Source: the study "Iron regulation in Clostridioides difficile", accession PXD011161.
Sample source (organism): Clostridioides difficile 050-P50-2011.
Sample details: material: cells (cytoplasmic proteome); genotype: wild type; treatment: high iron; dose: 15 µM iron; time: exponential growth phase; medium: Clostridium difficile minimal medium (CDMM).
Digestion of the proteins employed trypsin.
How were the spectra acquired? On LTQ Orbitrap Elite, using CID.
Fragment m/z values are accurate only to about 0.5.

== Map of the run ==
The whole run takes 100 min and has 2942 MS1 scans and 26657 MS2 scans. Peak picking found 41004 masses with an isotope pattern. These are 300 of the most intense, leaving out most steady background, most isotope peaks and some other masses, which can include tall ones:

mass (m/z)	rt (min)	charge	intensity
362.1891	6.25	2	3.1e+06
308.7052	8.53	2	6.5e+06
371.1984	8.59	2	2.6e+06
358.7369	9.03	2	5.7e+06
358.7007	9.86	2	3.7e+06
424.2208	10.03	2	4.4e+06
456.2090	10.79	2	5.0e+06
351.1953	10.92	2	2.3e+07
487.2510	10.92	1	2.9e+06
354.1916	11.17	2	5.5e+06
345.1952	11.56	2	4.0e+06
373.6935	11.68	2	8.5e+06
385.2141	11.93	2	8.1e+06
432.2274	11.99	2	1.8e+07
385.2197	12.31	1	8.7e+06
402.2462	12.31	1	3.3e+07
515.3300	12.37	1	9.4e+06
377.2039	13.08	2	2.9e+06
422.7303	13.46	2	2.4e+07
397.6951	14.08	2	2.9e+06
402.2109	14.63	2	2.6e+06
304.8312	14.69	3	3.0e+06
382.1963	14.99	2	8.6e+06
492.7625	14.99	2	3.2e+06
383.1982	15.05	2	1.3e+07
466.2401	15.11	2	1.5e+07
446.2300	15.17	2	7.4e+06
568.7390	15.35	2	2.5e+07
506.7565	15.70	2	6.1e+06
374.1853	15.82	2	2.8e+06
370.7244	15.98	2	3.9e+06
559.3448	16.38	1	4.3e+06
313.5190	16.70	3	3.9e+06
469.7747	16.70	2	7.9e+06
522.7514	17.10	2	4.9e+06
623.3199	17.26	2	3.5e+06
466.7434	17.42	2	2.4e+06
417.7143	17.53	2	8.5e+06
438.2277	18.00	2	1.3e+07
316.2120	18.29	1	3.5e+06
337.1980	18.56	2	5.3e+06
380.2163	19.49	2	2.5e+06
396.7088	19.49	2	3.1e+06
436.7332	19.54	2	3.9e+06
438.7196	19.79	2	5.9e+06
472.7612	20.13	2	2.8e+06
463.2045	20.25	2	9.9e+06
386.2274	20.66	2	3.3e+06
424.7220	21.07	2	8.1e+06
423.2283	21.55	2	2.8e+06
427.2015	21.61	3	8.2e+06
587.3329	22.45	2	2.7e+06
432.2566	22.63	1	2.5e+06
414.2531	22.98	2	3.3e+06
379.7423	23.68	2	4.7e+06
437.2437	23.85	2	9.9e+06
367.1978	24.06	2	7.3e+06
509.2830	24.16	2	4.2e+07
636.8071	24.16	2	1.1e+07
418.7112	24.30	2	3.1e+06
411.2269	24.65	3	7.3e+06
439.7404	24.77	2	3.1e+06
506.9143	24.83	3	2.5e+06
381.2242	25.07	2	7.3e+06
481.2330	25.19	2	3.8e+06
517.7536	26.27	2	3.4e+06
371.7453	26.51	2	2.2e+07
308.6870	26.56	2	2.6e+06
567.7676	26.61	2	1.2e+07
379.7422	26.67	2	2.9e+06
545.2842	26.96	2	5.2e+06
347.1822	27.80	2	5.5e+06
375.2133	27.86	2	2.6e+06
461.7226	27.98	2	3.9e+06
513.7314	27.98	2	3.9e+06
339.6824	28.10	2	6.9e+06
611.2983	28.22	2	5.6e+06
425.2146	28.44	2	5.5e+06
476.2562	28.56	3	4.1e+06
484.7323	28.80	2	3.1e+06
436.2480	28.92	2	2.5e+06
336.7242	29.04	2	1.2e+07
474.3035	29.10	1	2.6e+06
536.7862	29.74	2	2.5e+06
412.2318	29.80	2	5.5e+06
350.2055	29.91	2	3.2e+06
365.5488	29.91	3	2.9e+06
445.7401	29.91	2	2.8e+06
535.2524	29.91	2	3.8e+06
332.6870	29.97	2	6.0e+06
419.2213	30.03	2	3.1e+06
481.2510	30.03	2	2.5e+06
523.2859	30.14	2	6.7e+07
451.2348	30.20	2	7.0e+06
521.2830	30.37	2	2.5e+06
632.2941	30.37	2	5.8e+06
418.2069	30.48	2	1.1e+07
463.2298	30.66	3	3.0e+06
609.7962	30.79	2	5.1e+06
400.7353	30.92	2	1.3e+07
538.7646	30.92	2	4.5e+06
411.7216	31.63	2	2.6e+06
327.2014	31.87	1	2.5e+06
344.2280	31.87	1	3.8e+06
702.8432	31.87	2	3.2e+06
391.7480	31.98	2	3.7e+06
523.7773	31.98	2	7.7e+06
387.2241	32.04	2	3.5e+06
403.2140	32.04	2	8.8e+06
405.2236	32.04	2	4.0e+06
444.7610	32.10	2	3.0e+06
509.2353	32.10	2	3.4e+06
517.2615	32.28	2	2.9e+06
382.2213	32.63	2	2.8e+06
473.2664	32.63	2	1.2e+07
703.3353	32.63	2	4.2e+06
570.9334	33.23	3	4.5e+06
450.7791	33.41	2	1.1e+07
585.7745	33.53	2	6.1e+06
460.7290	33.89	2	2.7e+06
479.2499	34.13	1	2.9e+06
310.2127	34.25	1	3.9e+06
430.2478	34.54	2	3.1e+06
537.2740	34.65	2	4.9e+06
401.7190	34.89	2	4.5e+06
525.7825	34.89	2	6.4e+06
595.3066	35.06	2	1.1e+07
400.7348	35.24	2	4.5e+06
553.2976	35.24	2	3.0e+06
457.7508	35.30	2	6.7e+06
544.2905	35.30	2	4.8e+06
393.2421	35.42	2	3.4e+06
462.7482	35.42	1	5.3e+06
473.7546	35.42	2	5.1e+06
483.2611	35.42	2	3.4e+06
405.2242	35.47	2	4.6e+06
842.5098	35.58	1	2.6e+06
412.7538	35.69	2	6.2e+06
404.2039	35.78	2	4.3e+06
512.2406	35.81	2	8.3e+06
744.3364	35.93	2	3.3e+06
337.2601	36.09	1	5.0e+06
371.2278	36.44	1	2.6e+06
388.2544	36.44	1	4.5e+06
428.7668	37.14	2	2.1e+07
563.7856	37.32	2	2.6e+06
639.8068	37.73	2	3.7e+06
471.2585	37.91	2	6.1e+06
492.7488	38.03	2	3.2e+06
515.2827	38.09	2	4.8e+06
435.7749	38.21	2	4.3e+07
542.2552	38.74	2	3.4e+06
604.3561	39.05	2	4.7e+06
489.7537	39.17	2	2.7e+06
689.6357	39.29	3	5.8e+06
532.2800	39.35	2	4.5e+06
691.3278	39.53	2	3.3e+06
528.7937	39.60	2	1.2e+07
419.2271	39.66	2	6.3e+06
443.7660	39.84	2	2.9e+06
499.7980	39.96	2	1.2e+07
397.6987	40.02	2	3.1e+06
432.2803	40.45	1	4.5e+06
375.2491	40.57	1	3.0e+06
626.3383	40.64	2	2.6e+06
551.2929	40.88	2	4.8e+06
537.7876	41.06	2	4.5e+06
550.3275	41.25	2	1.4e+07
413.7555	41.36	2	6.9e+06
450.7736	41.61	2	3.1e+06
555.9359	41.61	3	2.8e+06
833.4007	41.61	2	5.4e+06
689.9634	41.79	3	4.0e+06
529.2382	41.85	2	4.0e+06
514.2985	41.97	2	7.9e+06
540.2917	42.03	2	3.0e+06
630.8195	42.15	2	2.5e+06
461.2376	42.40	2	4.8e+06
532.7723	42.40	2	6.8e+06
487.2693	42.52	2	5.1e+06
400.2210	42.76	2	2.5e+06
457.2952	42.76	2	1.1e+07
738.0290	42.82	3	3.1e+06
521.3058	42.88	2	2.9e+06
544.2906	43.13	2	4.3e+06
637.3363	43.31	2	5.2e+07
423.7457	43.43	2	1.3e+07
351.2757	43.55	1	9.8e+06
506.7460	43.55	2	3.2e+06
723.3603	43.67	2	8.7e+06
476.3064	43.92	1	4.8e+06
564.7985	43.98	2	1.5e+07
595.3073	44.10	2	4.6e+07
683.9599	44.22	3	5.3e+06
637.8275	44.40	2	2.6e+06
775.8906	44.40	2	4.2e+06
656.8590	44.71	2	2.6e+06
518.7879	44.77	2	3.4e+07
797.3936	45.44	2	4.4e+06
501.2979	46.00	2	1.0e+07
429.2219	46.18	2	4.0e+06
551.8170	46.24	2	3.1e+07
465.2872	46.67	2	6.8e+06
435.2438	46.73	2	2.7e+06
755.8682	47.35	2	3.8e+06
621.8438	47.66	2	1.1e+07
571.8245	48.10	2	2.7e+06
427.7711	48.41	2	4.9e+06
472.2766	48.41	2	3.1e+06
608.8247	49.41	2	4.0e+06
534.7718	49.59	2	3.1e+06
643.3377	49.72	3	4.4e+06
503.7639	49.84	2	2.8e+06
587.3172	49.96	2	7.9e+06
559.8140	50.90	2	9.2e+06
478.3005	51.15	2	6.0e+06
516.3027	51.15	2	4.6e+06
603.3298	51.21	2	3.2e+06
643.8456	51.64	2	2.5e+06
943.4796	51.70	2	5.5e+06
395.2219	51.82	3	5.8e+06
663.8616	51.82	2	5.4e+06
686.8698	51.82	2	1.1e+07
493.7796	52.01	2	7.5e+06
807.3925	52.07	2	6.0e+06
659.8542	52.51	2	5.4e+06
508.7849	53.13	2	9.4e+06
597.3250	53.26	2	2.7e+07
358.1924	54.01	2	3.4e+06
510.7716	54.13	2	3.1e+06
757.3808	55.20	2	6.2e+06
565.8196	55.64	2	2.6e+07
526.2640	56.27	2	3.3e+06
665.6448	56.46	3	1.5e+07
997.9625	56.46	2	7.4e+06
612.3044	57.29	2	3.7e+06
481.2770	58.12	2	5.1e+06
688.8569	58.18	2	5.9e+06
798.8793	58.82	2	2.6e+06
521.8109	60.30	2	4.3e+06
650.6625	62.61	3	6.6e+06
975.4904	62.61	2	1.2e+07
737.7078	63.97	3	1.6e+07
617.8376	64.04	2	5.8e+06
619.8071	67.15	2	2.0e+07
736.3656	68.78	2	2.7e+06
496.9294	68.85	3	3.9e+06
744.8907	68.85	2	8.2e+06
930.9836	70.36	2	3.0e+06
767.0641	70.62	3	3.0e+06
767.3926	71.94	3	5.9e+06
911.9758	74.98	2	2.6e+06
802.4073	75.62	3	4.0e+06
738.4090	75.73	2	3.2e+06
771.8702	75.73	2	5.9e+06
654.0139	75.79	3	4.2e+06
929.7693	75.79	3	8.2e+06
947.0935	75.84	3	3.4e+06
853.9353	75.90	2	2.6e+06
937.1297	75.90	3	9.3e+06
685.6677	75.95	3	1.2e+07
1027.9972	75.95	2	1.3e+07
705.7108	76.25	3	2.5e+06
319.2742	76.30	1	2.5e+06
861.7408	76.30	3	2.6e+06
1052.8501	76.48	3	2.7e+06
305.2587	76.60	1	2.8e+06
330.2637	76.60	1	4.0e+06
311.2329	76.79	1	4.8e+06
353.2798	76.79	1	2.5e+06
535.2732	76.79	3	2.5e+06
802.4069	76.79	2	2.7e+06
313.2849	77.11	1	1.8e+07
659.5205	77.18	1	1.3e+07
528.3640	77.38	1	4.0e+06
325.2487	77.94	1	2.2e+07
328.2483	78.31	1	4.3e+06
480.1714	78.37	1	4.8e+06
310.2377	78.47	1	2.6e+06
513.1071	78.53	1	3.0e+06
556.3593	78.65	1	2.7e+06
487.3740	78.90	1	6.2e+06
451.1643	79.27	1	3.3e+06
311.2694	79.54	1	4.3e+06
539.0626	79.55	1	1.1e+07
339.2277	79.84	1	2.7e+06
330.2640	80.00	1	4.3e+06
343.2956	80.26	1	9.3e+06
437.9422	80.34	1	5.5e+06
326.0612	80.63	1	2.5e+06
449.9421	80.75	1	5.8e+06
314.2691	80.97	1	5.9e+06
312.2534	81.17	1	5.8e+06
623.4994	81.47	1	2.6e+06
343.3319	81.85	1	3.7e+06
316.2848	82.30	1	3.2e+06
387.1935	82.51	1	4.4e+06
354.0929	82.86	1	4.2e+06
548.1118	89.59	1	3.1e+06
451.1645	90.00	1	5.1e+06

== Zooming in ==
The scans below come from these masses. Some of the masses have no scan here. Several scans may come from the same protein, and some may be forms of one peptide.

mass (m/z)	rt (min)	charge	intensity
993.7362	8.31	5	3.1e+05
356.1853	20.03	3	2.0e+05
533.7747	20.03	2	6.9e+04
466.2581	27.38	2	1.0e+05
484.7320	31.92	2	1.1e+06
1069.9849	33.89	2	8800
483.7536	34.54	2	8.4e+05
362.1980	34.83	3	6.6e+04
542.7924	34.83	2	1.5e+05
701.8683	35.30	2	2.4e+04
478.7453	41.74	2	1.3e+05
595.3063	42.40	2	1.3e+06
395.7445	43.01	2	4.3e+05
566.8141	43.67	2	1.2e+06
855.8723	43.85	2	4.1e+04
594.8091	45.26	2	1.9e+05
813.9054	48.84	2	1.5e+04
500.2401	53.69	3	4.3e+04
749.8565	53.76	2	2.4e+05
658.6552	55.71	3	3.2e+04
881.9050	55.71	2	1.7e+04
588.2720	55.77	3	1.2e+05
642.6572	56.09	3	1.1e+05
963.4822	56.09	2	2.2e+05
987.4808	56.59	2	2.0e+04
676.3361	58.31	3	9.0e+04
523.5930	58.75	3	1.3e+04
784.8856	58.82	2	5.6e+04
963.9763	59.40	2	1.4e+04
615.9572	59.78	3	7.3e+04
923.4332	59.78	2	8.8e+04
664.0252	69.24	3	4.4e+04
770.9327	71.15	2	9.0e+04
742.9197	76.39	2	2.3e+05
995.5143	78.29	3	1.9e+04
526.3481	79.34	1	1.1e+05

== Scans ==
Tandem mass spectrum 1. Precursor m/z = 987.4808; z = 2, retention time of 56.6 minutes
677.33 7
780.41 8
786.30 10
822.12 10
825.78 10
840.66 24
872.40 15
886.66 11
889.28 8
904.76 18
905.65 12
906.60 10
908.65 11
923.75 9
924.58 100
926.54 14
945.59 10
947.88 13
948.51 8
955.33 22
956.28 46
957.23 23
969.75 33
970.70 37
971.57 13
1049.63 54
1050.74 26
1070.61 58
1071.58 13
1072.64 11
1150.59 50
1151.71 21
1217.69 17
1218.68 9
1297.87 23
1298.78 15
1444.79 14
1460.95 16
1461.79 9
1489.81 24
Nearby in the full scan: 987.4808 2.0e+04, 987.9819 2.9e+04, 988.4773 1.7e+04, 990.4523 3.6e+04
Candidate: KTSDVLLM[Oxidation]PGEEFSYNK
Est. probability: 60%
Also possible: none in contention
Source protein: Vancomycin resistance protein, vanW family (SAMEA1402399_00604, A0AB74Q7I8), if the peptide is right
Matched peaks: 886.66 b8-H2O; 904.76 b8; 905.65 b8 M+1; 923.75 y16++; 1070.61 y9; 1071.58 y9 M+1; 1217.69 y10; 1218.68 y10 M+1

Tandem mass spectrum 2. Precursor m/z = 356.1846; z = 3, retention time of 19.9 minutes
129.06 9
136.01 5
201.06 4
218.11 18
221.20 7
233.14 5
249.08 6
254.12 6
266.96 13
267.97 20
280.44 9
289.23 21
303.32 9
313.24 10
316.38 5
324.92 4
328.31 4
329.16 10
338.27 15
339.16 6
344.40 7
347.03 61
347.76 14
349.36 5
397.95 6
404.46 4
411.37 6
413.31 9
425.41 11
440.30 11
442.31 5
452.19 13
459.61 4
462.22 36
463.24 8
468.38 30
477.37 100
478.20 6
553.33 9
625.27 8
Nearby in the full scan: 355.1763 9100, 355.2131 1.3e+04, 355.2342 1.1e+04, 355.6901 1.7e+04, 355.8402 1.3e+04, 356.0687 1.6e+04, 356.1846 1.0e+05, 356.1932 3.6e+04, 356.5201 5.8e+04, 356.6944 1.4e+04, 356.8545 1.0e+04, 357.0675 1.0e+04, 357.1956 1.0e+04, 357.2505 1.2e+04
Candidate: IKAEYDEAK
Est. probability: 99%
Also possible: none in contention
Source protein: Vancomycin resistance protein, vanW family (SAMEA1402399_00604, A0AB74Q7I8)
Matched peaks: 129.06 y1-H2O; 136.01 Y immonium; 201.06 y2-NH3; 218.11 y2; 303.32 b5++; 313.24 b3 or y5++; 329.16 y3-H2O; 347.03 y3; 413.31 y7++; 425.41 b7++; 442.31 b4; 452.19 b8-NH3++ or b8-H2O++; 462.22 y4; 463.24 y4 M+1; 468.38 y8-H2O++; 477.37 y8++; 625.27 y5

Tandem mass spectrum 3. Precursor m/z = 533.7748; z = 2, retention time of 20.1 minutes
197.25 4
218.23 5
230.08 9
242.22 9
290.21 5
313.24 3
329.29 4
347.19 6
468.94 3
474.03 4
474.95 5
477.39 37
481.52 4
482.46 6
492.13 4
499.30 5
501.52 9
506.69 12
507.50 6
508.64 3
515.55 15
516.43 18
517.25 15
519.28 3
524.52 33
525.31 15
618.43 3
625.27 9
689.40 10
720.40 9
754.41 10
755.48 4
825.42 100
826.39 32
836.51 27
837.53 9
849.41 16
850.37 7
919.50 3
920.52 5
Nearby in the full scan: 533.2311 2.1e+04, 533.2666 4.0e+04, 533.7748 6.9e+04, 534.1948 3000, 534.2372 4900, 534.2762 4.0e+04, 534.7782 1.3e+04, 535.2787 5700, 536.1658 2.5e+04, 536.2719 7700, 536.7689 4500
Same neutral mass as scan 2, in a different charge state and at about the same time. The peaks in common include scan 2's y2, y3, y5 and y8++.
Candidate: IKAEYDEAK
Est. probability: 99%
Also possible: none in contention
Source protein: Vancomycin resistance protein, vanW family (SAMEA1402399_00604, A0AB74Q7I8)
Matched peaks: 218.23 y2; 242.22 b2; 313.24 b3; 329.29 y3-H2O; 347.19 y3; 477.39 y8++; 524.52 p-H2O++; 625.27 y5; 720.40 b6; 754.41 y6; 755.48 y6 M+1; 825.42 y7; 826.39 y7 M+1; 849.41 b7; 850.37 b7 M+1; 920.52 b8

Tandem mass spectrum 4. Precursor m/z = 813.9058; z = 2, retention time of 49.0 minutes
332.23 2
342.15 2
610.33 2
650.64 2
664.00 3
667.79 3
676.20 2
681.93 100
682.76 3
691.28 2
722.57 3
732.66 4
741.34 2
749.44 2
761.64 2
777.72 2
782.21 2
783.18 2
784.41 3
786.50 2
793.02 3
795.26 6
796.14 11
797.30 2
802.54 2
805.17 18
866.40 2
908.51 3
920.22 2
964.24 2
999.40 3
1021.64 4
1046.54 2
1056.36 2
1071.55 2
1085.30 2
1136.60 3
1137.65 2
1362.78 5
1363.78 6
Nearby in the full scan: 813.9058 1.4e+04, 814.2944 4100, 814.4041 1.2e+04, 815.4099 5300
Candidate: YTPEDLNLAYDGKK
Est. probability: 99%
Also possible: none in contention
Source protein: Vancomycin resistance protein, vanW family (SAMEA1402399_00604, A0AB74Q7I8)
Matched peaks: 332.23 y3; 610.33 y5; 681.93 y12++; 805.17 p-H2O++; 908.51 y8; 999.40 b9-H2O; 1021.64 y9; 1136.60 y10; 1137.65 y10 M+1; 1362.78 y12

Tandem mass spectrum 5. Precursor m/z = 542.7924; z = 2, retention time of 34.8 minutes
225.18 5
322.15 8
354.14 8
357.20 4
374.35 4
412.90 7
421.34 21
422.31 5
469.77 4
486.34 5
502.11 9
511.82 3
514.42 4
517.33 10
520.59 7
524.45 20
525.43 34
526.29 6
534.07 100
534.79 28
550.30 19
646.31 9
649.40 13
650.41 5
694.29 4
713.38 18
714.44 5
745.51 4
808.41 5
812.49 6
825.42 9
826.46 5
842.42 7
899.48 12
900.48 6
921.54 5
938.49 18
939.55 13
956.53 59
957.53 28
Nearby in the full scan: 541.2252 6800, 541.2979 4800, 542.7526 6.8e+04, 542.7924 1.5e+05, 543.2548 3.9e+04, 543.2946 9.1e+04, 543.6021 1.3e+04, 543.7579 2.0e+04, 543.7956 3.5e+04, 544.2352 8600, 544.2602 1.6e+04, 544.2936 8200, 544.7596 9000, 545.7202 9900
Candidate: KGSYFQNLK
Est. probability: 99%
Also possible: none in contention
Source protein: Vancomycin resistance protein, vanW family (SAMEA1402399_00604, A0AB74Q7I8)
Matched peaks: 357.20 y3-NH3; 374.35 y3; 534.07 p-H2O++; 649.40 y5; 650.41 y5 M+1; 694.29 b6-NH3; 808.41 b7-NH3; 812.49 y6; 825.42 b7; 826.46 b7 M+1; 899.48 y7; 900.48 y7 M+1; 921.54 b8-NH3; 938.49 b8; 939.55 b8 M+1; 956.53 y8; 957.53 y8 M+1

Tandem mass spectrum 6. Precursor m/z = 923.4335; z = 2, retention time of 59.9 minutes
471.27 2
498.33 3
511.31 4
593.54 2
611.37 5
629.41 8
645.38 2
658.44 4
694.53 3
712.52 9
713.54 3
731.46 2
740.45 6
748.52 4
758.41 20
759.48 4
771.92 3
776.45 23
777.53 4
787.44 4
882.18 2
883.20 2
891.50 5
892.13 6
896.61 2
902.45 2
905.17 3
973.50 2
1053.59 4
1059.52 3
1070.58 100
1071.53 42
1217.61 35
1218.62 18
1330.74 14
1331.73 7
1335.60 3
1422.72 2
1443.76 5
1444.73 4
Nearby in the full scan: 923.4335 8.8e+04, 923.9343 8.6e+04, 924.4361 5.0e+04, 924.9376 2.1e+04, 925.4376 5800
Candidate: TSDVLLM[Oxidation]PGEEFSYNK
Est. probability: 99%
Also possible: none in contention
Source protein: Vancomycin resistance protein, vanW family (SAMEA1402399_00604, A0AB74Q7I8)
Matched peaks: 498.33 b5-H2O; 511.31 y4; 611.37 b6-H2O; 629.41 b6; 658.44 y5; 748.52 a7; 758.41 b7-H2O; 759.48 b7-H2O M+1; 771.92 y13++; 776.45 b7; 777.53 b7 M+1; 787.44 y6; 902.45 a9; 973.50 y8; 1053.59 y9-NH3; 1059.52 b10; 1070.58 y9; 1071.53 y9 M+1; 1217.61 y10; 1218.62 y10 M+1; 1330.74 y11; 1331.73 y11 M+1; 1335.60 b12; 1422.72 b13; 1443.76 y12; 1444.73 y12 M+1

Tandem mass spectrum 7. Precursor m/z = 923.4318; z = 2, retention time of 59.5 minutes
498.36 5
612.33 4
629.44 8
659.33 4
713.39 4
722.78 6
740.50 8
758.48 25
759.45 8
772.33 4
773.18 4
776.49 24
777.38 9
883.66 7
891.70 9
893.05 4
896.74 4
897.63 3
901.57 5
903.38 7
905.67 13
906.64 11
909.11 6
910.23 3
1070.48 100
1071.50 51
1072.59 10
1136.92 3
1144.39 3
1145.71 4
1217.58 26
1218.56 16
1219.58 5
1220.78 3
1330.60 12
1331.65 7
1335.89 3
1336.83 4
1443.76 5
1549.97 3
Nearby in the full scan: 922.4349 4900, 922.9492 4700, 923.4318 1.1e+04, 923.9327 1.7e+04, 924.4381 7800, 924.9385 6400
Same precursor as scan 6 and at about the same time. Recurring here: that scan's b6, b7, y9, y10, y11 and y12.
Candidate: TSDVLLM[Oxidation]PGEEFSYNK
Est. probability: 90%
Also possible: none in contention
Source protein: Vancomycin resistance protein, vanW family (SAMEA1402399_00604, A0AB74Q7I8)
Matched peaks: 498.36 b5-H2O; 629.44 b6; 713.39 y12-H2O++; 758.48 b7-H2O; 776.49 b7; 777.38 b7 M+1; 1070.48 y9; 1071.50 y9 M+1; 1217.58 y10; 1218.56 y10 M+1; 1330.60 y11; 1331.65 y11 M+1; 1443.76 y12

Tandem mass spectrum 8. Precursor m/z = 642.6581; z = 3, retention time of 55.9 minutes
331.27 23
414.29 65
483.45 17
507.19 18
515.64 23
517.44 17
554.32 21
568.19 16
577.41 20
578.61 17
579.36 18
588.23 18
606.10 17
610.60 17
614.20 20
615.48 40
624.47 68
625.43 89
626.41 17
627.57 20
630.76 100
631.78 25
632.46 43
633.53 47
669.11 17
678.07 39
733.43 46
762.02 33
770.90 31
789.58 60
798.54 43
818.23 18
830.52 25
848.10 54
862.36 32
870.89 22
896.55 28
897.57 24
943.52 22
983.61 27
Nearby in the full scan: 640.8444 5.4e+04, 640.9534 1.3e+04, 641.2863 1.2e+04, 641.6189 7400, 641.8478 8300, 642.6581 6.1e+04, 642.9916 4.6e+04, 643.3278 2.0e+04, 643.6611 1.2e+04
Candidate: NASISVGSGGLSYTDSVVGR
Est. probability: 99%
Also possible: none in contention
Source protein: Vancomycin resistance protein, vanW family (SAMEA1402399_00604, A0AB74Q7I8)
Matched peaks: 331.27 y3; 517.44 y5; 554.32 b6-H2O; 577.41 y11++; 606.10 y12++; 632.46 y6; 669.11 y14-H2O++; 678.07 y14++; 733.43 y7; 770.90 y16++; 789.58 b17-H2O++; 798.54 b17++; 830.52 b10; 848.10 b18++; 870.89 y18++; 896.55 y8; 943.52 b11; 983.61 y9

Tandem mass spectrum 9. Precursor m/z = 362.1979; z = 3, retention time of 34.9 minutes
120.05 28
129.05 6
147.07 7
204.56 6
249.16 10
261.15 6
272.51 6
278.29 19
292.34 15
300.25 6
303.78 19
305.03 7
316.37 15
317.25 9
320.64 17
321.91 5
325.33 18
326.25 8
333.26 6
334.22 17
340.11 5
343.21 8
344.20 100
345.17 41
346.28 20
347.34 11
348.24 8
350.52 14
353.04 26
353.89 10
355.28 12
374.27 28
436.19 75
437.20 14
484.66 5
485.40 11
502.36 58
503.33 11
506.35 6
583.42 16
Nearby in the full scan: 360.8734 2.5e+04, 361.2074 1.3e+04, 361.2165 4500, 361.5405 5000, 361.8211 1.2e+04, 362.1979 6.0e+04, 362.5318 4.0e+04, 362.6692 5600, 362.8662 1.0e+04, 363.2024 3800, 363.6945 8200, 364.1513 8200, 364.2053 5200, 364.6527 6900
Candidate: KGSYFQNLK
Est. probability: 98%
Also possible: none in contention
Source protein: Vancomycin resistance protein, vanW family (SAMEA1402399_00604, A0AB74Q7I8)
Matched peaks: 120.05 F immonium; 129.05 y1-H2O; 147.07 y1; 292.34 b5++; 325.33 y5++; 374.27 y3; 436.19 b4; 437.20 b4 M+1; 502.36 y4; 503.33 y4 M+1; 583.42 b5

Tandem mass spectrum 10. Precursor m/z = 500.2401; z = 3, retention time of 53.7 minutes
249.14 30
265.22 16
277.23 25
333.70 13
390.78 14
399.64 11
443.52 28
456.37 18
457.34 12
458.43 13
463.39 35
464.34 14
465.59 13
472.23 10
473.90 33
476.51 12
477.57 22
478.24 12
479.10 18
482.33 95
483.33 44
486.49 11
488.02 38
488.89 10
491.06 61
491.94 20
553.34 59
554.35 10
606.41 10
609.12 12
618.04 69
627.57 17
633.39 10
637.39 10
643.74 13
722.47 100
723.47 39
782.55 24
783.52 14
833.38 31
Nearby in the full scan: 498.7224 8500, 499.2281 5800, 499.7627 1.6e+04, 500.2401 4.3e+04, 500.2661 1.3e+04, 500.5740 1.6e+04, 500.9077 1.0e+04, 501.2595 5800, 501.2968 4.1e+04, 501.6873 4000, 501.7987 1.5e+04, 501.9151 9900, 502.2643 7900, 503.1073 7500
Candidate: YTPEDLNLAYDGK
Est. probability: 99%
Also possible: none in contention
Source protein: Vancomycin resistance protein, vanW family (SAMEA1402399_00604, A0AB74Q7I8)
Matched peaks: 265.22 b2; 277.23 y5++; 333.70 y6++; 390.78 y7++; 473.90 b8++; 482.33 y4; 553.34 y5; 554.35 y5 M+1; 606.41 b5; 618.04 y11++; 833.38 b7

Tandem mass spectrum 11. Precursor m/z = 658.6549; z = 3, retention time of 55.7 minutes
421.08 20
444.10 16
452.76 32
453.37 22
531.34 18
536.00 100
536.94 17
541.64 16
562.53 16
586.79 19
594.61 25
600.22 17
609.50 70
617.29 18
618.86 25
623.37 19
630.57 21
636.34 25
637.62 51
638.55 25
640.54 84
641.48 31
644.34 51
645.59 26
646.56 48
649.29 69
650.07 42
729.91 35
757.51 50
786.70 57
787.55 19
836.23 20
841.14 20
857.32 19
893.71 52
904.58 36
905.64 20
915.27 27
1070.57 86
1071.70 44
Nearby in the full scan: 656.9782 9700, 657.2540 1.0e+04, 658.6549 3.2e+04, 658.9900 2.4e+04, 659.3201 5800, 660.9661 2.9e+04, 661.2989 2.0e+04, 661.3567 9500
Relative to scan 6, the neutral mass is about 128.09 Da heavier. Recurring here: scan 6's y9. Shifted by that mass: that scan's b6 to 757.51 (b7 here), b7 to 904.58 (b8 here).
Candidate: KTSDVLLM[Oxidation]PGEEFSYNK
Est. probability: 90%
Also possible: none in contention
Source protein: Vancomycin resistance protein, vanW family (SAMEA1402399_00604, A0AB74Q7I8)
Matched peaks: 452.76 b8++; 531.34 b5; 536.00 y9++; 594.61 b11++; 609.50 y10++; 644.34 b6; 757.51 b7; 857.32 b15++; 904.58 b8; 905.64 b8 M+1; 1070.57 y9; 1071.70 y9 M+1

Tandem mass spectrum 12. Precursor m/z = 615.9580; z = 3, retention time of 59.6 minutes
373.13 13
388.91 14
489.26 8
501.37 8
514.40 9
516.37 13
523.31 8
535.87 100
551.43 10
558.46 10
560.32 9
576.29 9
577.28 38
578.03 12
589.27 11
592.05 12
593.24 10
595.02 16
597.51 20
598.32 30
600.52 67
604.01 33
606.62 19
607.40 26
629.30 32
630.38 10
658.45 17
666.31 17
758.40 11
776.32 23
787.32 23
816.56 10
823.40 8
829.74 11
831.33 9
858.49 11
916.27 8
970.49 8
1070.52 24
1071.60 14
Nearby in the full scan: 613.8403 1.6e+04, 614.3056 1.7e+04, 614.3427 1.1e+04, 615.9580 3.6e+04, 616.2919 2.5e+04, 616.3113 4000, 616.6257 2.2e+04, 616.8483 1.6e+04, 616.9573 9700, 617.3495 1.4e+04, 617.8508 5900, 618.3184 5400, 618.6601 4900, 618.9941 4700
Same neutral mass as scan 6, in a different charge state and at about the same time. Recurring here: scan 6's b6, b7, y5, y6 and y9.
Candidate: TSDVLLM[Oxidation]PGEEFSYNK
Est. probability: 90%
Also possible: none in contention
Source protein: Vancomycin resistance protein, vanW family (SAMEA1402399_00604, A0AB74Q7I8)
Matched peaks: 516.37 b5; 535.87 y9++; 595.02 b11++; 629.30 b6; 630.38 b6 M+1; 658.45 y5; 758.40 b7-H2O; 776.32 b7; 787.32 y6; 829.74 y14++; 916.27 y7; 1070.52 y9; 1071.60 y9 M+1

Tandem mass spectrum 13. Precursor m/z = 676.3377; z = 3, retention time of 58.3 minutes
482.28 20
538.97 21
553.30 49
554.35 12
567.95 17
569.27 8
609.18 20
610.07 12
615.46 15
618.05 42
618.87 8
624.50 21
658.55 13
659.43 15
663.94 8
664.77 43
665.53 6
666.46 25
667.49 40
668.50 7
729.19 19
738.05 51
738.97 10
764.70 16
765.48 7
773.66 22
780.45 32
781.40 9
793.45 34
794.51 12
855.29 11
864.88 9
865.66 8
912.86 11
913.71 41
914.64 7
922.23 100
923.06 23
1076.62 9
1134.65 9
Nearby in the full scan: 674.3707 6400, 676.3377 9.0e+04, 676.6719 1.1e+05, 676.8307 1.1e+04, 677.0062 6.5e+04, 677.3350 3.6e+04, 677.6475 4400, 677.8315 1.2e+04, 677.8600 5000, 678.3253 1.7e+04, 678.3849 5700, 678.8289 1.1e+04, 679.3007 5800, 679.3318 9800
Relative to scan 10, this peptide measures about 528.29 Da heavier. Recurring here: scan 10's y4, y5 and y11++. Moved by the same mass, divided by the ion's charge: that scan's b2 to 793.45 (b7 here), b5 to 1134.65 (b10 here), b8++ to 738.05 (b13++ here).
Candidate: AITDKYTPEDLNLAYDGK
Est. probability: 99%
Also possible: none in contention
Source protein: Vancomycin resistance protein, vanW family (SAMEA1402399_00604, A0AB74Q7I8)
Matched peaks: 482.28 y4; 553.30 y5; 554.35 y5 M+1; 567.95 b10++; 569.27 y10++; 618.05 y11++; 624.50 b11++; 659.43 y12-H2O++; 666.46 y6; 738.05 b13++; 773.66 b14++; 780.45 y7; 781.40 y7 M+1; 793.45 b7; 794.51 b7 M+1; 855.29 b15++; 922.23 y16++; 1134.65 b10

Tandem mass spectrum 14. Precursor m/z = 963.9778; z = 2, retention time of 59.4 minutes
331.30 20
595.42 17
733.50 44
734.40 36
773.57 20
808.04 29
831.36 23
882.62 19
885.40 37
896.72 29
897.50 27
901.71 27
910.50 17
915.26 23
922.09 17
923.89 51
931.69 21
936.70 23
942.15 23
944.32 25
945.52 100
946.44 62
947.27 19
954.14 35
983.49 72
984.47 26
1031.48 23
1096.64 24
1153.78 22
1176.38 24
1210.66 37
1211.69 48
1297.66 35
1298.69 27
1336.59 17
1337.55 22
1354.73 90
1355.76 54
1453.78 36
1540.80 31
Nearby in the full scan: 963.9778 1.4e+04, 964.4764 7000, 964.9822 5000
Compared with scan 8, the neutral mass is about 0.99 Da heavier. The peaks in common include that scan's y3, y7 and y9.
Candidate: N[Deamidated]ASISVGSGGLSYTDSVVGR
Est. probability: 90%
Also possible: none in contention
Source protein: Vancomycin resistance protein, vanW family (SAMEA1402399_00604, A0AB74Q7I8)
Matched peaks: 331.30 y3; 733.50 y7; 831.36 b10; 983.49 y9; 984.47 y9 M+1; 1031.48 b12; 1096.64 y10; 1153.78 y11; 1210.66 y12; 1297.66 y13; 1298.69 y13 M+1; 1354.73 y14; 1355.76 y14 M+1; 1453.78 y15; 1540.80 y16

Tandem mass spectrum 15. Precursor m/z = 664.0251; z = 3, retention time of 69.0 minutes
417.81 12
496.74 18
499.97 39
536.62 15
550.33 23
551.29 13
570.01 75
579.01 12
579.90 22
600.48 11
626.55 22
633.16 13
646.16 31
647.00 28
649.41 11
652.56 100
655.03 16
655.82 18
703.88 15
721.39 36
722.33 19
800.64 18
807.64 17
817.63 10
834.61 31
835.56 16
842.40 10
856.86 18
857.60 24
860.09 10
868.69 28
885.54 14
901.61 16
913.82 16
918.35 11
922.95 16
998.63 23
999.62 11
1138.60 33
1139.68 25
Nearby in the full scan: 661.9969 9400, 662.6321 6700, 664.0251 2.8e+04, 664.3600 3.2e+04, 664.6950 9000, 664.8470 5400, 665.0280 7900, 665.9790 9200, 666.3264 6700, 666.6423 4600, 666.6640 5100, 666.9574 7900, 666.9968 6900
Candidate: HVELAGNIGTPNDIEGLIK
Est. probability: 90%
Also possible: none in contention
Source protein: Phosphoenolpyruvate-protein phosphotransferase (ptsI, A0AB74R592)
Matched peaks: 417.81 b8++; 496.74 b10++; 499.97 y9++; 550.33 b5 or y10++; 570.01 y11-H2O++; 579.01 y11++; 626.55 y12-H2O++; 721.39 b7; 722.33 b7 M+1; 800.64 b16-H2O++; 834.61 b8; 835.56 b8 M+1; 868.69 y17-H2O++; 901.61 y8; 998.63 y9; 999.62 y9 M+1

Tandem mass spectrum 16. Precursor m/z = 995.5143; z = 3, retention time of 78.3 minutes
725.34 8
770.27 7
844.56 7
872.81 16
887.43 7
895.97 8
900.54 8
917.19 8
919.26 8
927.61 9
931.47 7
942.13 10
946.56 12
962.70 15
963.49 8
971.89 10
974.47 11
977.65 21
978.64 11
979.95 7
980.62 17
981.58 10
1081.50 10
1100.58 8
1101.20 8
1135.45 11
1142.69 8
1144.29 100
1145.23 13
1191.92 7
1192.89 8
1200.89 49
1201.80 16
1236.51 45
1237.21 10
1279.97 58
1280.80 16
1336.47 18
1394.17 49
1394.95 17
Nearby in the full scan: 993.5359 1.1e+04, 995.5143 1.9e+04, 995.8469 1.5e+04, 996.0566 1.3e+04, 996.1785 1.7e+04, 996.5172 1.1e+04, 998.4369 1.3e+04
Candidate: VVDLSALSEEVVLIAHDLTPSDTATM[Oxidation]NK
Est. probability: 90%
Also possible: none in contention
Source protein: Phosphoenolpyruvate-protein phosphotransferase (ptsI, A0AB74R592)
Matched peaks: 770.27 b15++; 872.81 y16++; 895.97 b17++; 962.70 y27+++ or y18-H2O++; 971.89 y18++; 980.62 y9; 981.58 y9 M+1; 1081.50 y10; 1100.58 y20++; 1142.69 b11; 1144.29 y21++; 1200.89 y22++; 1236.51 y23++; 1279.97 y24++; 1336.47 y25++; 1394.17 y26++

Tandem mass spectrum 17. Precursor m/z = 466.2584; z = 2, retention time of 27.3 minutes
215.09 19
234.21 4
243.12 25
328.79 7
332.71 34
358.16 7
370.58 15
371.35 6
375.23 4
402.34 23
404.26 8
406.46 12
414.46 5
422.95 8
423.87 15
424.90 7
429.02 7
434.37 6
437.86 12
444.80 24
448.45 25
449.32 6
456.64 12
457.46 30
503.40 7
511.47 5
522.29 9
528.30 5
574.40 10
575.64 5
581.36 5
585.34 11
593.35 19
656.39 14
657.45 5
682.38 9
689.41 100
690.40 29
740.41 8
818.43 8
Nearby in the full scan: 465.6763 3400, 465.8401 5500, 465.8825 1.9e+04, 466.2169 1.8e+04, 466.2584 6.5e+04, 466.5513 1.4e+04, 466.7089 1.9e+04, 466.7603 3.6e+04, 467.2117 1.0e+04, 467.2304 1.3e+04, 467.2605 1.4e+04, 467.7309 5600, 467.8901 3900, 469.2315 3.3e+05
Candidate: LEDAVAVSK
Est. probability: 99%
Also possible: none in contention
Source protein: Phosphoenolpyruvate-protein phosphotransferase (ptsI, A0AB74R592)
Matched peaks: 215.09 a2; 234.21 y2; 243.12 b2; 358.16 b3; 404.26 y4; 457.46 p-H2O++; 503.40 y5; 528.30 b5; 574.40 y6; 581.36 b6-H2O; 689.41 y7; 690.40 y7 M+1; 818.43 y8

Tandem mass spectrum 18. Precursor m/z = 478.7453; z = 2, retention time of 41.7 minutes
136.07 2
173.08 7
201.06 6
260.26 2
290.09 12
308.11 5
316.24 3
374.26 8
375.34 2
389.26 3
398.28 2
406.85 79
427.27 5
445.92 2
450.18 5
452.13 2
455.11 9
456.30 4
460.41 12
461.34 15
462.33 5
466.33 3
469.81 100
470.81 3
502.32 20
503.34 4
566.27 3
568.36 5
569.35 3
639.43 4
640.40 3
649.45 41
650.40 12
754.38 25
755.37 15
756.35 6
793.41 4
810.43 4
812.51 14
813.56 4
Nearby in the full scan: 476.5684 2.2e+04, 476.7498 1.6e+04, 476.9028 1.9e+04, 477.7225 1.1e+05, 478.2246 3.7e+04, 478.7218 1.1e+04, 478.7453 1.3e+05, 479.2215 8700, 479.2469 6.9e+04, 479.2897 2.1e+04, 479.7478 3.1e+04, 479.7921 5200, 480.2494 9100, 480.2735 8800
Against scan 5, this peptide measures about 128.09 Da lighter. The peaks in common include scan 5's y3, y5 and y6. Shifted by that mass: scan 5's b8 to 810.43 (b7 here).
Candidate: GSYFQNLK
Est. probability: 99%
Also possible: none in contention
Source protein: Vancomycin resistance protein, vanW family (SAMEA1402399_00604, A0AB74Q7I8)
Matched peaks: 136.07 Y immonium; 260.26 y2; 290.09 b3-H2O; 308.11 b3; 374.26 y3; 375.34 y3 M+1; 406.85 y6++; 427.27 a4; 455.11 b4; 456.30 b4 M+1; 469.81 p-H2O++; 502.32 y4; 503.34 y4 M+1; 566.27 b5-NH3; 649.45 y5; 650.40 y5 M+1; 793.41 b7-NH3; 810.43 b7; 812.51 y6; 813.56 y6 M+1

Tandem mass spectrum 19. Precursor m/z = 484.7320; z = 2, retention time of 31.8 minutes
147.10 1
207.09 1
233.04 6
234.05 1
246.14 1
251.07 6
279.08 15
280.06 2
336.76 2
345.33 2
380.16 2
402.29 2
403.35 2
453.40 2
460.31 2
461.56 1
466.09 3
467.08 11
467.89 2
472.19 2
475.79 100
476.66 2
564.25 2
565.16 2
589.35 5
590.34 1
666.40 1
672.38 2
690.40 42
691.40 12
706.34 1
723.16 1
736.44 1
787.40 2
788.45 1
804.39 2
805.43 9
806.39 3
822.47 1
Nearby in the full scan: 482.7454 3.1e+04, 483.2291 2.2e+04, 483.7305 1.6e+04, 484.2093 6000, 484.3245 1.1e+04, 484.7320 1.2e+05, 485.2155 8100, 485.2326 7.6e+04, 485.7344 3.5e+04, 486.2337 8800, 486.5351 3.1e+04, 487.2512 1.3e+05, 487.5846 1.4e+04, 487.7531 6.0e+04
Candidate: YDTEDVVK
Est. probability: 99%
Also possible: none in contention
Source protein: Vancomycin resistance protein, vanW family (SAMEA1402399_00604, A0AB74Q7I8)
Matched peaks: 251.07 a2; 279.08 b2; 336.76 y6-H2O++; 345.33 y3; 460.31 y4; 475.79 p-H2O++; 589.35 y5; 590.34 y5 M+1; 672.38 y6-H2O; 690.40 y6; 691.40 y6 M+1; 787.40 y7-H2O; 804.39 b7-H2O; 805.43 y7; 806.39 y7 M+1

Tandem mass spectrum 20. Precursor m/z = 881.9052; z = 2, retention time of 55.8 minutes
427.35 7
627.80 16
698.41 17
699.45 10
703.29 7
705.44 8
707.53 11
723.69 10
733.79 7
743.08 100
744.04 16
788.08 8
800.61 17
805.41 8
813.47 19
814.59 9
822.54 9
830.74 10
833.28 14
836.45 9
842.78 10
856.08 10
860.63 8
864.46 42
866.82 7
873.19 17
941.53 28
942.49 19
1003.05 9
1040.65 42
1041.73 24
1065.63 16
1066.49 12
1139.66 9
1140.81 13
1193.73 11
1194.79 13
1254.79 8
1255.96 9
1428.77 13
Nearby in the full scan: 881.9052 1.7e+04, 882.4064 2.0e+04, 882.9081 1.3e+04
Candidate: YDTEDVVKDAYESTK
Est. probability: 99%
Also possible: none in contention
Source protein: Vancomycin resistance protein, vanW family (SAMEA1402399_00604, A0AB74Q7I8)
Matched peaks: 698.41 y6; 699.45 y6 M+1; 705.44 b6-H2O; 733.79 y13-H2O++; 743.08 y13++; 800.61 y14++; 813.47 y7; 814.59 y7 M+1; 822.54 b7; 873.19 p-H2O++; 941.53 y8; 942.49 y8 M+1; 1040.65 y9; 1041.73 y9 M+1; 1065.63 b9; 1066.49 b9 M+1; 1139.66 y10; 1254.79 y11; 1428.77 b12

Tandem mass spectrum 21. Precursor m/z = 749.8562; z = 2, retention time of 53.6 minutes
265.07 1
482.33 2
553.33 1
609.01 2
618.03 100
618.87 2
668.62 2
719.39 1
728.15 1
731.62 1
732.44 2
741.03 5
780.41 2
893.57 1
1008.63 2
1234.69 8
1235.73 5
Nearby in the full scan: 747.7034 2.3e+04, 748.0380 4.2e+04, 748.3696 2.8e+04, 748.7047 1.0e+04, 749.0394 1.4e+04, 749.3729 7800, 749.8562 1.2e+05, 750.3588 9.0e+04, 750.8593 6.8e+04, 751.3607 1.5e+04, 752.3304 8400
The same neutral mass as scan 10, at another charge and at about the same time. Shared peaks include that scan's y4, y5 and y11++.
Candidate: YTPEDLNLAYDGK
Est. probability: 99%
Also possible: none in contention
Source protein: Vancomycin resistance protein, vanW family (SAMEA1402399_00604, A0AB74Q7I8)
Matched peaks: 482.33 y4; 553.33 y5; 618.03 y11++; 719.39 b6; 741.03 p-H2O++; 1008.63 y9; 1234.69 y11; 1235.73 y11 M+1

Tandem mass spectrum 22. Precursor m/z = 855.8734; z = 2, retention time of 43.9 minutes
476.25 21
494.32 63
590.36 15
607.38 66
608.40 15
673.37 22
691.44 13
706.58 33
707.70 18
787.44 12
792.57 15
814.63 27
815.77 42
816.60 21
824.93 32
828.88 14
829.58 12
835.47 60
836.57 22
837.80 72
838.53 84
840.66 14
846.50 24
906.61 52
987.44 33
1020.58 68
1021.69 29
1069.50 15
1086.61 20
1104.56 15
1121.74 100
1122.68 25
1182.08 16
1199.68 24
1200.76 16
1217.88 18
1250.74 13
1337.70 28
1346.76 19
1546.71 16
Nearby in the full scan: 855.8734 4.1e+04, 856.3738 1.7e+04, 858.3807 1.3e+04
Candidate: EDESETNAEVIEMSK
Est. probability: 99%
Also possible: none in contention
Source protein: EIICBA-Glc (ptsG_5, A0A9X8RIU5)
Matched peaks: 476.25 y4-H2O; 494.32 y4; 590.36 b5 or y5-NH3; 607.38 y5; 608.40 y5 M+1; 673.37 b6-H2O; 691.44 b6; 706.58 y6; 707.70 y6 M+1; 787.44 b7-H2O; 835.47 y7; 836.57 y7 M+1; 906.61 y8; 987.44 b9-H2O; 1020.58 y9; 1021.69 y9 M+1; 1104.56 b10; 1121.74 y10; 1122.68 y10 M+1; 1199.68 b11-H2O; 1200.76 b11-H2O M+1; 1250.74 y11; 1337.70 y12; 1346.76 b12; 1546.71 b14-H2O

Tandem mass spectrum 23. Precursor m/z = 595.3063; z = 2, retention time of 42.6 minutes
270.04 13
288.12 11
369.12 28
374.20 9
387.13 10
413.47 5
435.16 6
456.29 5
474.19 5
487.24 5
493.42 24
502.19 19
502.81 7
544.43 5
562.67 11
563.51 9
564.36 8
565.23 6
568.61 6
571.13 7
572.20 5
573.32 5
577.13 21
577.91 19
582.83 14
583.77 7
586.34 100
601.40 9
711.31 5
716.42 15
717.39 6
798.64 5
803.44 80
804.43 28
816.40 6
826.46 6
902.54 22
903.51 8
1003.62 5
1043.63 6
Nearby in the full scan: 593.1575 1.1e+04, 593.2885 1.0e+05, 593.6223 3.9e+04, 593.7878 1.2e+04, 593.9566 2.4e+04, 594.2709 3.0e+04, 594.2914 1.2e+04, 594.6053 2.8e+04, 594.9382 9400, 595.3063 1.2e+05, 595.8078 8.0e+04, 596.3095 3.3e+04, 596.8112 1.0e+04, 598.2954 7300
Candidate: DATVSDGGLNLK
Est. probability: 99%
Also possible: none in contention
Source protein: Vancomycin resistance protein, vanW family (SAMEA1402399_00604, A0AB74Q7I8)
Matched peaks: 270.04 b3-H2O; 288.12 b3; 369.12 b4-H2O; 374.20 y3; 387.13 b4; 456.29 b5-H2O; 474.19 b5; 487.24 y4; 493.42 y10-H2O++; 502.19 y10++; 544.43 y5; 586.34 p-H2O++; 601.40 y6; 716.42 y7; 717.39 y7 M+1; 803.44 y8; 804.43 y8 M+1; 816.40 b9; 902.54 y9; 903.51 y9 M+1; 1003.62 y10; 1043.63 b11

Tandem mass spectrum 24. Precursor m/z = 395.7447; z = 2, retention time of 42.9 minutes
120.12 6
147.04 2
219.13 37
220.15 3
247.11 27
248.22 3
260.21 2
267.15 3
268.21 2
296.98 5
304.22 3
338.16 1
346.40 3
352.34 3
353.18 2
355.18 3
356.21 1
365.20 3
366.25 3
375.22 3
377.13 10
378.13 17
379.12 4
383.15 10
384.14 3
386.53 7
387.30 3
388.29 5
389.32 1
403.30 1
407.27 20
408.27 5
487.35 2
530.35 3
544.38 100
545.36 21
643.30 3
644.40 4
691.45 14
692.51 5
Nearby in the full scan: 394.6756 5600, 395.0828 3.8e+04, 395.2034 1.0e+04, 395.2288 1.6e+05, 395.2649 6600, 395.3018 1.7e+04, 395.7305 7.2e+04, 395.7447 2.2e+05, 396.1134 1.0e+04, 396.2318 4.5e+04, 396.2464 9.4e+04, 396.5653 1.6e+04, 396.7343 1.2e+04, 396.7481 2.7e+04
Candidate: VFGVLQK
Est. probability: 98%
Also possible: none in contention
Source protein: EIICBA-Glc (ptsG_5, A0A9X8RIU5)
Matched peaks: 120.12 F immonium; 147.04 y1; 219.13 a2; 247.11 b2; 304.22 b3; 346.40 y6++; 388.29 y3; 389.32 y3 M+1; 403.30 b4; 544.38 y5; 545.36 y5 M+1; 644.40 b6; 691.45 y6; 692.51 y6 M+1

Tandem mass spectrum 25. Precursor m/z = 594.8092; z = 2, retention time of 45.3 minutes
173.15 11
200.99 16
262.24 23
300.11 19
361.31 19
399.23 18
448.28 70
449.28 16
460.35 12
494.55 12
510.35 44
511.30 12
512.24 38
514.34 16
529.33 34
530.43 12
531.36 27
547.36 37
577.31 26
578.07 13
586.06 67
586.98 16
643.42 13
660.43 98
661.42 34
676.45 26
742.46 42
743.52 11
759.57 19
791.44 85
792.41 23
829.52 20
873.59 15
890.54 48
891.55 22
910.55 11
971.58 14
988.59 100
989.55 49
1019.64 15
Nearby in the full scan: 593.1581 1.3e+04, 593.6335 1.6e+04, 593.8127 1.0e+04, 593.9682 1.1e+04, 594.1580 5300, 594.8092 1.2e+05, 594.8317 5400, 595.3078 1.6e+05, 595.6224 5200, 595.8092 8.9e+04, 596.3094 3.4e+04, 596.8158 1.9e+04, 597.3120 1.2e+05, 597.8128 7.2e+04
Candidate: SIDNVEAEIAK
Est. probability: 99%
Also possible: none in contention
Source protein: Phosphoenolpyruvate-protein phosphotransferase (ptsI, A0AB74R592)
Matched peaks: 173.15 a2; 460.35 y4; 514.34 y5-NH3; 529.33 b5; 530.43 b5 M+1; 531.36 y5; 586.06 p-H2O++; 643.42 y6-NH3; 660.43 y6; 661.42 y6 M+1; 742.46 y7-NH3; 743.52 y7-NH3 M+1; 759.57 y7; 873.59 y8; 971.58 b9; 988.59 y9; 989.55 y9 M+1

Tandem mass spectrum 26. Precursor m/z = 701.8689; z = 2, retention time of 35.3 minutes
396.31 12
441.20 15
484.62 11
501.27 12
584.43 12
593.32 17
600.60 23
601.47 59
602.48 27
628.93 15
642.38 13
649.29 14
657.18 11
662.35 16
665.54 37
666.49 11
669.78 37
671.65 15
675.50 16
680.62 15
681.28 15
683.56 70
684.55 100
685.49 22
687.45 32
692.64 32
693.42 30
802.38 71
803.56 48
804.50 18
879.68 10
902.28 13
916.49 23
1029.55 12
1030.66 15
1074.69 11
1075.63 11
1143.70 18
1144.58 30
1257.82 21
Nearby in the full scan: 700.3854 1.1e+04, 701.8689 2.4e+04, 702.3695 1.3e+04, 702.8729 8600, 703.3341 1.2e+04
Compared with scan 23, this peptide measures about 213.13 Da heavier. Recurring here: that scan's y6 and y8. Shifted by that mass: that scan's b3 to 501.27 (b5 here), b5 to 687.45 (b7 here), b9 to 1029.55 (b11 here).
Candidate: GRDATVSDGGLNLK
Est. probability: 99%
Also possible: none in contention
Source protein: Vancomycin resistance protein, vanW family (SAMEA1402399_00604, A0AB74Q7I8)
Matched peaks: 501.27 b5; 584.43 y6-NH3; 601.47 y6; 602.48 y6 M+1; 628.93 b13++; 687.45 b7; 692.64 p-H2O++; 802.38 b8; 803.56 y8; 804.50 y8 M+1; 916.49 b10; 1029.55 b11; 1074.69 y11; 1143.70 b12

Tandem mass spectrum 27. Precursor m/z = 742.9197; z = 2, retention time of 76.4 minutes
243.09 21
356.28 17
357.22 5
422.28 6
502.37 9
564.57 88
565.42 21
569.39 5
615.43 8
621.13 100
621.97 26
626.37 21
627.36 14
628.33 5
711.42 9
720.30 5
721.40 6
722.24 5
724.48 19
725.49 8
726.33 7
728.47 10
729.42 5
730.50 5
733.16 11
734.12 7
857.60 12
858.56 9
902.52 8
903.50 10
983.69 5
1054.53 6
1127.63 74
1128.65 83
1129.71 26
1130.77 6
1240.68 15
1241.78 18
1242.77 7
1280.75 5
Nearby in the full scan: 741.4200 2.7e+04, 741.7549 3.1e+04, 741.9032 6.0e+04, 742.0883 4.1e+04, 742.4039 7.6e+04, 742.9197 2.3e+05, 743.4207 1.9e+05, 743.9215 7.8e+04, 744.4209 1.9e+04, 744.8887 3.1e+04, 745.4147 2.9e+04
Candidate: NELASEILIALGNK
Est. probability: 90%
Also possible: none in contention
Source protein: EIICBA-Glc (ptsG_5, A0A9X8RIU5)
Matched peaks: 243.09 y2-H2O; 357.22 b3; 502.37 y5; 564.57 y11++; 615.43 y6; 621.13 y12++; 626.37 b6-H2O; 711.42 y7-NH3; 728.47 y7; 983.69 b9; 1054.53 b10; 1128.65 y11; 1129.71 y11 M+1; 1241.78 y12; 1242.77 y12 M+1

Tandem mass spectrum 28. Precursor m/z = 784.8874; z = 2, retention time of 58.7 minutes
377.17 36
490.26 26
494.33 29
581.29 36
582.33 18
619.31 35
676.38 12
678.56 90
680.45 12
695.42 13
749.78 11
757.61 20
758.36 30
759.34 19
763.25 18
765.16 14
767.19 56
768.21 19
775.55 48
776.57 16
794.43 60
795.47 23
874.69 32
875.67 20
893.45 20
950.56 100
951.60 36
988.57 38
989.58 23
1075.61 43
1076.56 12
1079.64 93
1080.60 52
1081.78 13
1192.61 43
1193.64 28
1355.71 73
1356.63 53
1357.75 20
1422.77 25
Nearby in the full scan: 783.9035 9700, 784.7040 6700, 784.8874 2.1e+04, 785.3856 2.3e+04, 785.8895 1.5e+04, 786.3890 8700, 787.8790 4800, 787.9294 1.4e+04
Candidate: NVYIEGVNVSDMTK
Est. probability: 99%
Also possible: none in contention
Source protein: Vancomycin resistance protein, vanW family (SAMEA1402399_00604, A0AB74Q7I8)
Matched peaks: 377.17 b3; 490.26 b4; 494.33 y4; 581.29 y5; 582.33 y5 M+1; 619.31 b5; 676.38 b6; 678.56 y12++; 680.45 y6; 794.43 y7; 795.47 y7 M+1; 893.45 y8; 950.56 y9; 951.60 y9 M+1; 988.57 b9; 989.58 b9 M+1; 1075.61 b10; 1076.56 b10 M+1; 1079.64 y10; 1080.60 y10 M+1; 1192.61 y11; 1193.64 y11 M+1; 1355.71 y12; 1356.63 y12 M+1; 1422.77 b13

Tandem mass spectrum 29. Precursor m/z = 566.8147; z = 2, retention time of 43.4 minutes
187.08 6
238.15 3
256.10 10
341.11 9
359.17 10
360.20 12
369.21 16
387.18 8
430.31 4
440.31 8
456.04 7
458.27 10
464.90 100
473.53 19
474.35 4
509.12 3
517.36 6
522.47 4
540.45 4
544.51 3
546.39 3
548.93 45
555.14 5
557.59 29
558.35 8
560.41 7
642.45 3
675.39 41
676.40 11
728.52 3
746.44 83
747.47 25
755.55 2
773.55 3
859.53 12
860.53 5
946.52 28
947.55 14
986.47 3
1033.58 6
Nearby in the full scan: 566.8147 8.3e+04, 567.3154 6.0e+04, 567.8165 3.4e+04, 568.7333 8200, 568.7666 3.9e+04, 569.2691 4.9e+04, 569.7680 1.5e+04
Candidate: VSSIADSINVK
Est. probability: 99%
Also possible: none in contention
Source protein: Vancomycin resistance protein, vanW family (SAMEA1402399_00604, A0AB74Q7I8)
Matched peaks: 187.08 b2; 256.10 b3-H2O; 359.17 a4; 360.20 y3; 369.21 b4-H2O; 387.18 b4; 440.31 b5-H2O; 458.27 b5; 464.90 y9-H2O++; 473.53 y4 or y9++; 517.36 y10++; 557.59 p-H2O++; 560.41 y5; 642.45 b7-H2O; 675.39 y6; 676.40 y6 M+1; 728.52 y7-H2O; 746.44 y7; 747.47 y7 M+1; 755.55 b8-H2O; 773.55 b8; 859.53 y8; 860.53 y8 M+1; 946.52 y9; 947.55 y9 M+1; 986.47 b10; 1033.58 y10

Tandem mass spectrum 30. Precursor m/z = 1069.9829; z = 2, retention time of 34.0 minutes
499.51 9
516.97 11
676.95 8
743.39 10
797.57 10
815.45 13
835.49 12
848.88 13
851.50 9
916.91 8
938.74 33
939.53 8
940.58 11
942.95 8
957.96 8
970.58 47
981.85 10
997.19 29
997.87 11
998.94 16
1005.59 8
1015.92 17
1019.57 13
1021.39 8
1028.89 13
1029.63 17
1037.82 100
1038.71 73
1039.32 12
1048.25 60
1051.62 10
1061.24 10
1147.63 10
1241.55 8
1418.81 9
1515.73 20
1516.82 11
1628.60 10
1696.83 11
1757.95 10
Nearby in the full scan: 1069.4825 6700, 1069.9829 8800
Candidate: TPGREDESETNAEVIEM[Oxidation]SK selected as M+1
Est. probability: 60%
Also possible: none in contention
Source protein: EIICBA-Glc (ptsG_5, A0A9X8RIU5), if the peptide is right
Matched peaks: 851.50 y7; 970.58 y17++; 1515.73 b14; 1516.82 b14 M+1; 1628.60 b15; 1757.95 b16

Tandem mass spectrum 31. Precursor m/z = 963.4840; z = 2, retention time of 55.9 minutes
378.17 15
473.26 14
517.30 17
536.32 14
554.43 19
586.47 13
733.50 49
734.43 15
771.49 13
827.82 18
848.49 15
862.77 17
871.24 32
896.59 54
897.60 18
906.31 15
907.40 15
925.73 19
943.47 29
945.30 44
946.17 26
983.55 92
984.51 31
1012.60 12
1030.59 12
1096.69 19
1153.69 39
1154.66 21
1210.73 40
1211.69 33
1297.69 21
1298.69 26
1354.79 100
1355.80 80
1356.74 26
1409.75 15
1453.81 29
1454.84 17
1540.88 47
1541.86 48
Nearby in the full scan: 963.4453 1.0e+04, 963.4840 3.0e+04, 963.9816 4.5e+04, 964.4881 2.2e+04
The same neutral mass as scan 8, at another charge and at about the same time. Recurring here: scan 8's b11, y5, y7, y8, y9 and y18++.
Candidate: NASISVGSGGLSYTDSVVGR
Est. probability: 99%
Also possible: none in contention
Source protein: Vancomycin resistance protein, vanW family (SAMEA1402399_00604, A0AB74Q7I8)
Matched peaks: 473.26 b5; 517.30 y5; 554.43 b6-H2O; 733.50 y7; 734.43 y7 M+1; 827.82 y17++; 871.24 y18++; 896.59 y8; 897.60 y8 M+1; 943.47 b11; 983.55 y9; 984.51 y9 M+1; 1012.60 b12-H2O; 1030.59 b12; 1096.69 y10; 1153.69 y11; 1154.66 y11 M+1; 1210.73 y12; 1211.69 y12 M+1; 1297.69 y13; 1354.79 y14; 1355.80 y14 M+1; 1409.75 b15; 1453.81 y15; 1454.84 y15 M+1; 1540.88 y16; 1541.86 y16 M+1

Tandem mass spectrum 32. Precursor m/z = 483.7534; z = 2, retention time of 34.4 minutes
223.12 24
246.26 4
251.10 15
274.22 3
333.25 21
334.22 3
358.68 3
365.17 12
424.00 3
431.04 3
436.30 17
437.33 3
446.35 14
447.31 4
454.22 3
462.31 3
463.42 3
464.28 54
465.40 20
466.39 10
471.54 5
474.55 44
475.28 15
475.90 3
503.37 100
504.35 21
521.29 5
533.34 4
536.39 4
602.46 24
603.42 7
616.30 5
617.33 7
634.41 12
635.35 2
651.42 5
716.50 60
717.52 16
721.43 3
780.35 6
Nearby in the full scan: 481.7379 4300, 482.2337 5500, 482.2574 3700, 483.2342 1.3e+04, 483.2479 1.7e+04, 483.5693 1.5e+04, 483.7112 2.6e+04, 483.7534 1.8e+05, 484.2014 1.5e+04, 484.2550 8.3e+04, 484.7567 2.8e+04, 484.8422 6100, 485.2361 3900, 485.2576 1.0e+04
Candidate: SYNVGLSAR
Est. probability: 99%
Also possible: none in contention
Source protein: Vancomycin resistance protein, vanW family (SAMEA1402399_00604, A0AB74Q7I8)
Matched peaks: 223.12 a2; 246.26 y2; 251.10 b2; 333.25 y3; 365.17 b3; 436.30 a4; 446.35 y4; 464.28 b4; 465.40 b4 M+1; 474.55 p-H2O++; 503.37 y5; 504.35 y5 M+1; 521.29 b5; 602.46 y6; 603.42 y6 M+1; 616.30 b6-H2O; 617.33 b6-NH3; 634.41 b6; 635.35 b6 M+1; 716.50 y7; 717.52 y7 M+1; 721.43 b7

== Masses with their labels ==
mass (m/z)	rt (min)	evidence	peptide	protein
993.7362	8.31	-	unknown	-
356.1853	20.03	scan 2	IKAEYDEAK	Vancomycin resistance protein, vanW family (A0AB74Q7I8)
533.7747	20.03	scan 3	IKAEYDEAK	Vancomycin resistance protein, vanW family (A0AB74Q7I8)
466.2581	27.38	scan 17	LEDAVAVSK	ptsI
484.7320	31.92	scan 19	YDTEDVVK	Vancomycin resistance protein, vanW family (A0AB74Q7I8)
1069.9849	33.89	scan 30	TPGREDESETNAEVIEM[Oxidation]SK selected as M+1 (uncertain)	EIICBA-Glc (A0A9X8RIU5), if the peptide is right
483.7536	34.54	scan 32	SYNVGLSAR	Vancomycin resistance protein, vanW family (A0AB74Q7I8)
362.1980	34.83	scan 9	KGSYFQNLK	Vancomycin resistance protein, vanW family (A0AB74Q7I8)
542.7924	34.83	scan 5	KGSYFQNLK	Vancomycin resistance protein, vanW family (A0AB74Q7I8)
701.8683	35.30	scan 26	GRDATVSDGGLNLK	Vancomycin resistance protein, vanW family (A0AB74Q7I8)
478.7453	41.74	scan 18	GSYFQNLK	Vancomycin resistance protein, vanW family (A0AB74Q7I8)
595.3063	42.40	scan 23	DATVSDGGLNLK	Vancomycin resistance protein, vanW family (A0AB74Q7I8)
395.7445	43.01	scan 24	VFGVLQK	EIICBA-Glc (A0A9X8RIU5)
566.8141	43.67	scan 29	VSSIADSINVK	Vancomycin resistance protein, vanW family (A0AB74Q7I8)
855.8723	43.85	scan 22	EDESETNAEVIEMSK	EIICBA-Glc (A0A9X8RIU5)
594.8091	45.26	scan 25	SIDNVEAEIAK	ptsI
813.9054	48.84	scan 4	YTPEDLNLAYDGKK	Vancomycin resistance protein, vanW family (A0AB74Q7I8)
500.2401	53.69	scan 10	YTPEDLNLAYDGK	Vancomycin resistance protein, vanW family (A0AB74Q7I8)
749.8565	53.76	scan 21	YTPEDLNLAYDGK	Vancomycin resistance protein, vanW family (A0AB74Q7I8)
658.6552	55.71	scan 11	KTSDVLLM[Oxidation]PGEEFSYNK	Vancomycin resistance protein, vanW family (A0AB74Q7I8)
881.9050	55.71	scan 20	YDTEDVVKDAYESTK	Vancomycin resistance protein, vanW family (A0AB74Q7I8)
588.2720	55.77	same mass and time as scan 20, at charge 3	YDTEDVVKDAYESTK	Vancomycin resistance protein, vanW family (A0AB74Q7I8)
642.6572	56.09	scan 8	NASISVGSGGLSYTDSVVGR	Vancomycin resistance protein, vanW family (A0AB74Q7I8)
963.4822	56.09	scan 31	NASISVGSGGLSYTDSVVGR	Vancomycin resistance protein, vanW family (A0AB74Q7I8)
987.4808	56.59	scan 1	KTSDVLLM[Oxidation]PGEEFSYNK (uncertain)	Vancomycin resistance protein, vanW family (A0AB74Q7I8), if the peptide is right
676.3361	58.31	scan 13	AITDKYTPEDLNLAYDGK	Vancomycin resistance protein, vanW family (A0AB74Q7I8)
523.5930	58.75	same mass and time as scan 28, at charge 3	NVYIEGVNVSDMTK	Vancomycin resistance protein, vanW family (A0AB74Q7I8)
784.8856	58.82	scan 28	NVYIEGVNVSDMTK	Vancomycin resistance protein, vanW family (A0AB74Q7I8)
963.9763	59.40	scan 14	N[Deamidated]ASISVGSGGLSYTDSVVGR	Vancomycin resistance protein, vanW family (A0AB74Q7I8)
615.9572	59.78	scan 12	TSDVLLM[Oxidation]PGEEFSYNK	Vancomycin resistance protein, vanW family (A0AB74Q7I8)
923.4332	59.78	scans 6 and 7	TSDVLLM[Oxidation]PGEEFSYNK	Vancomycin resistance protein, vanW family (A0AB74Q7I8)
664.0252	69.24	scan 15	HVELAGNIGTPNDIEGLIK	ptsI
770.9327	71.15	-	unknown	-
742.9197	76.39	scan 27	NELASEILIALGNK	EIICBA-Glc (A0A9X8RIU5)
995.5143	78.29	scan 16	VVDLSALSEEVVLIAHDLTPSDTATM[Oxidation]NK	ptsI
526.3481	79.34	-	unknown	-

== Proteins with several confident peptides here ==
- Scans 2, 3, 4, 5, 6, 7, 8, 9, 10, 11, 12, 13, 14, 18, 19, 20, 21, 23, 26, 28, 29, 31 and 32: 16 peptides of Vancomycin resistance protein, vanW family (SAMEA1402399_00604, A0AB74Q7I8). These scans cover residues 50-63, 69-87, 99-122, 136-144, 149-159, 162-181, 242-267 and 331-344 of its 419 residues. Scan 1 may belong here too.
- Scans 15, 16, 17 and 25: 4 peptides of Phosphoenolpyruvate-protein phosphotransferase (ptsI, A0AB74R592). These scans cover residues 31-50, 145-172 and 267-285 of its 570 residues.
- Scans 22, 24 and 27: 3 peptides of EIICBA-Glc (ptsG_5, A0A9X8RIU5). These scans cover residues 4-10 and 410-438 of its 690 residues. Scan 30 may belong here too.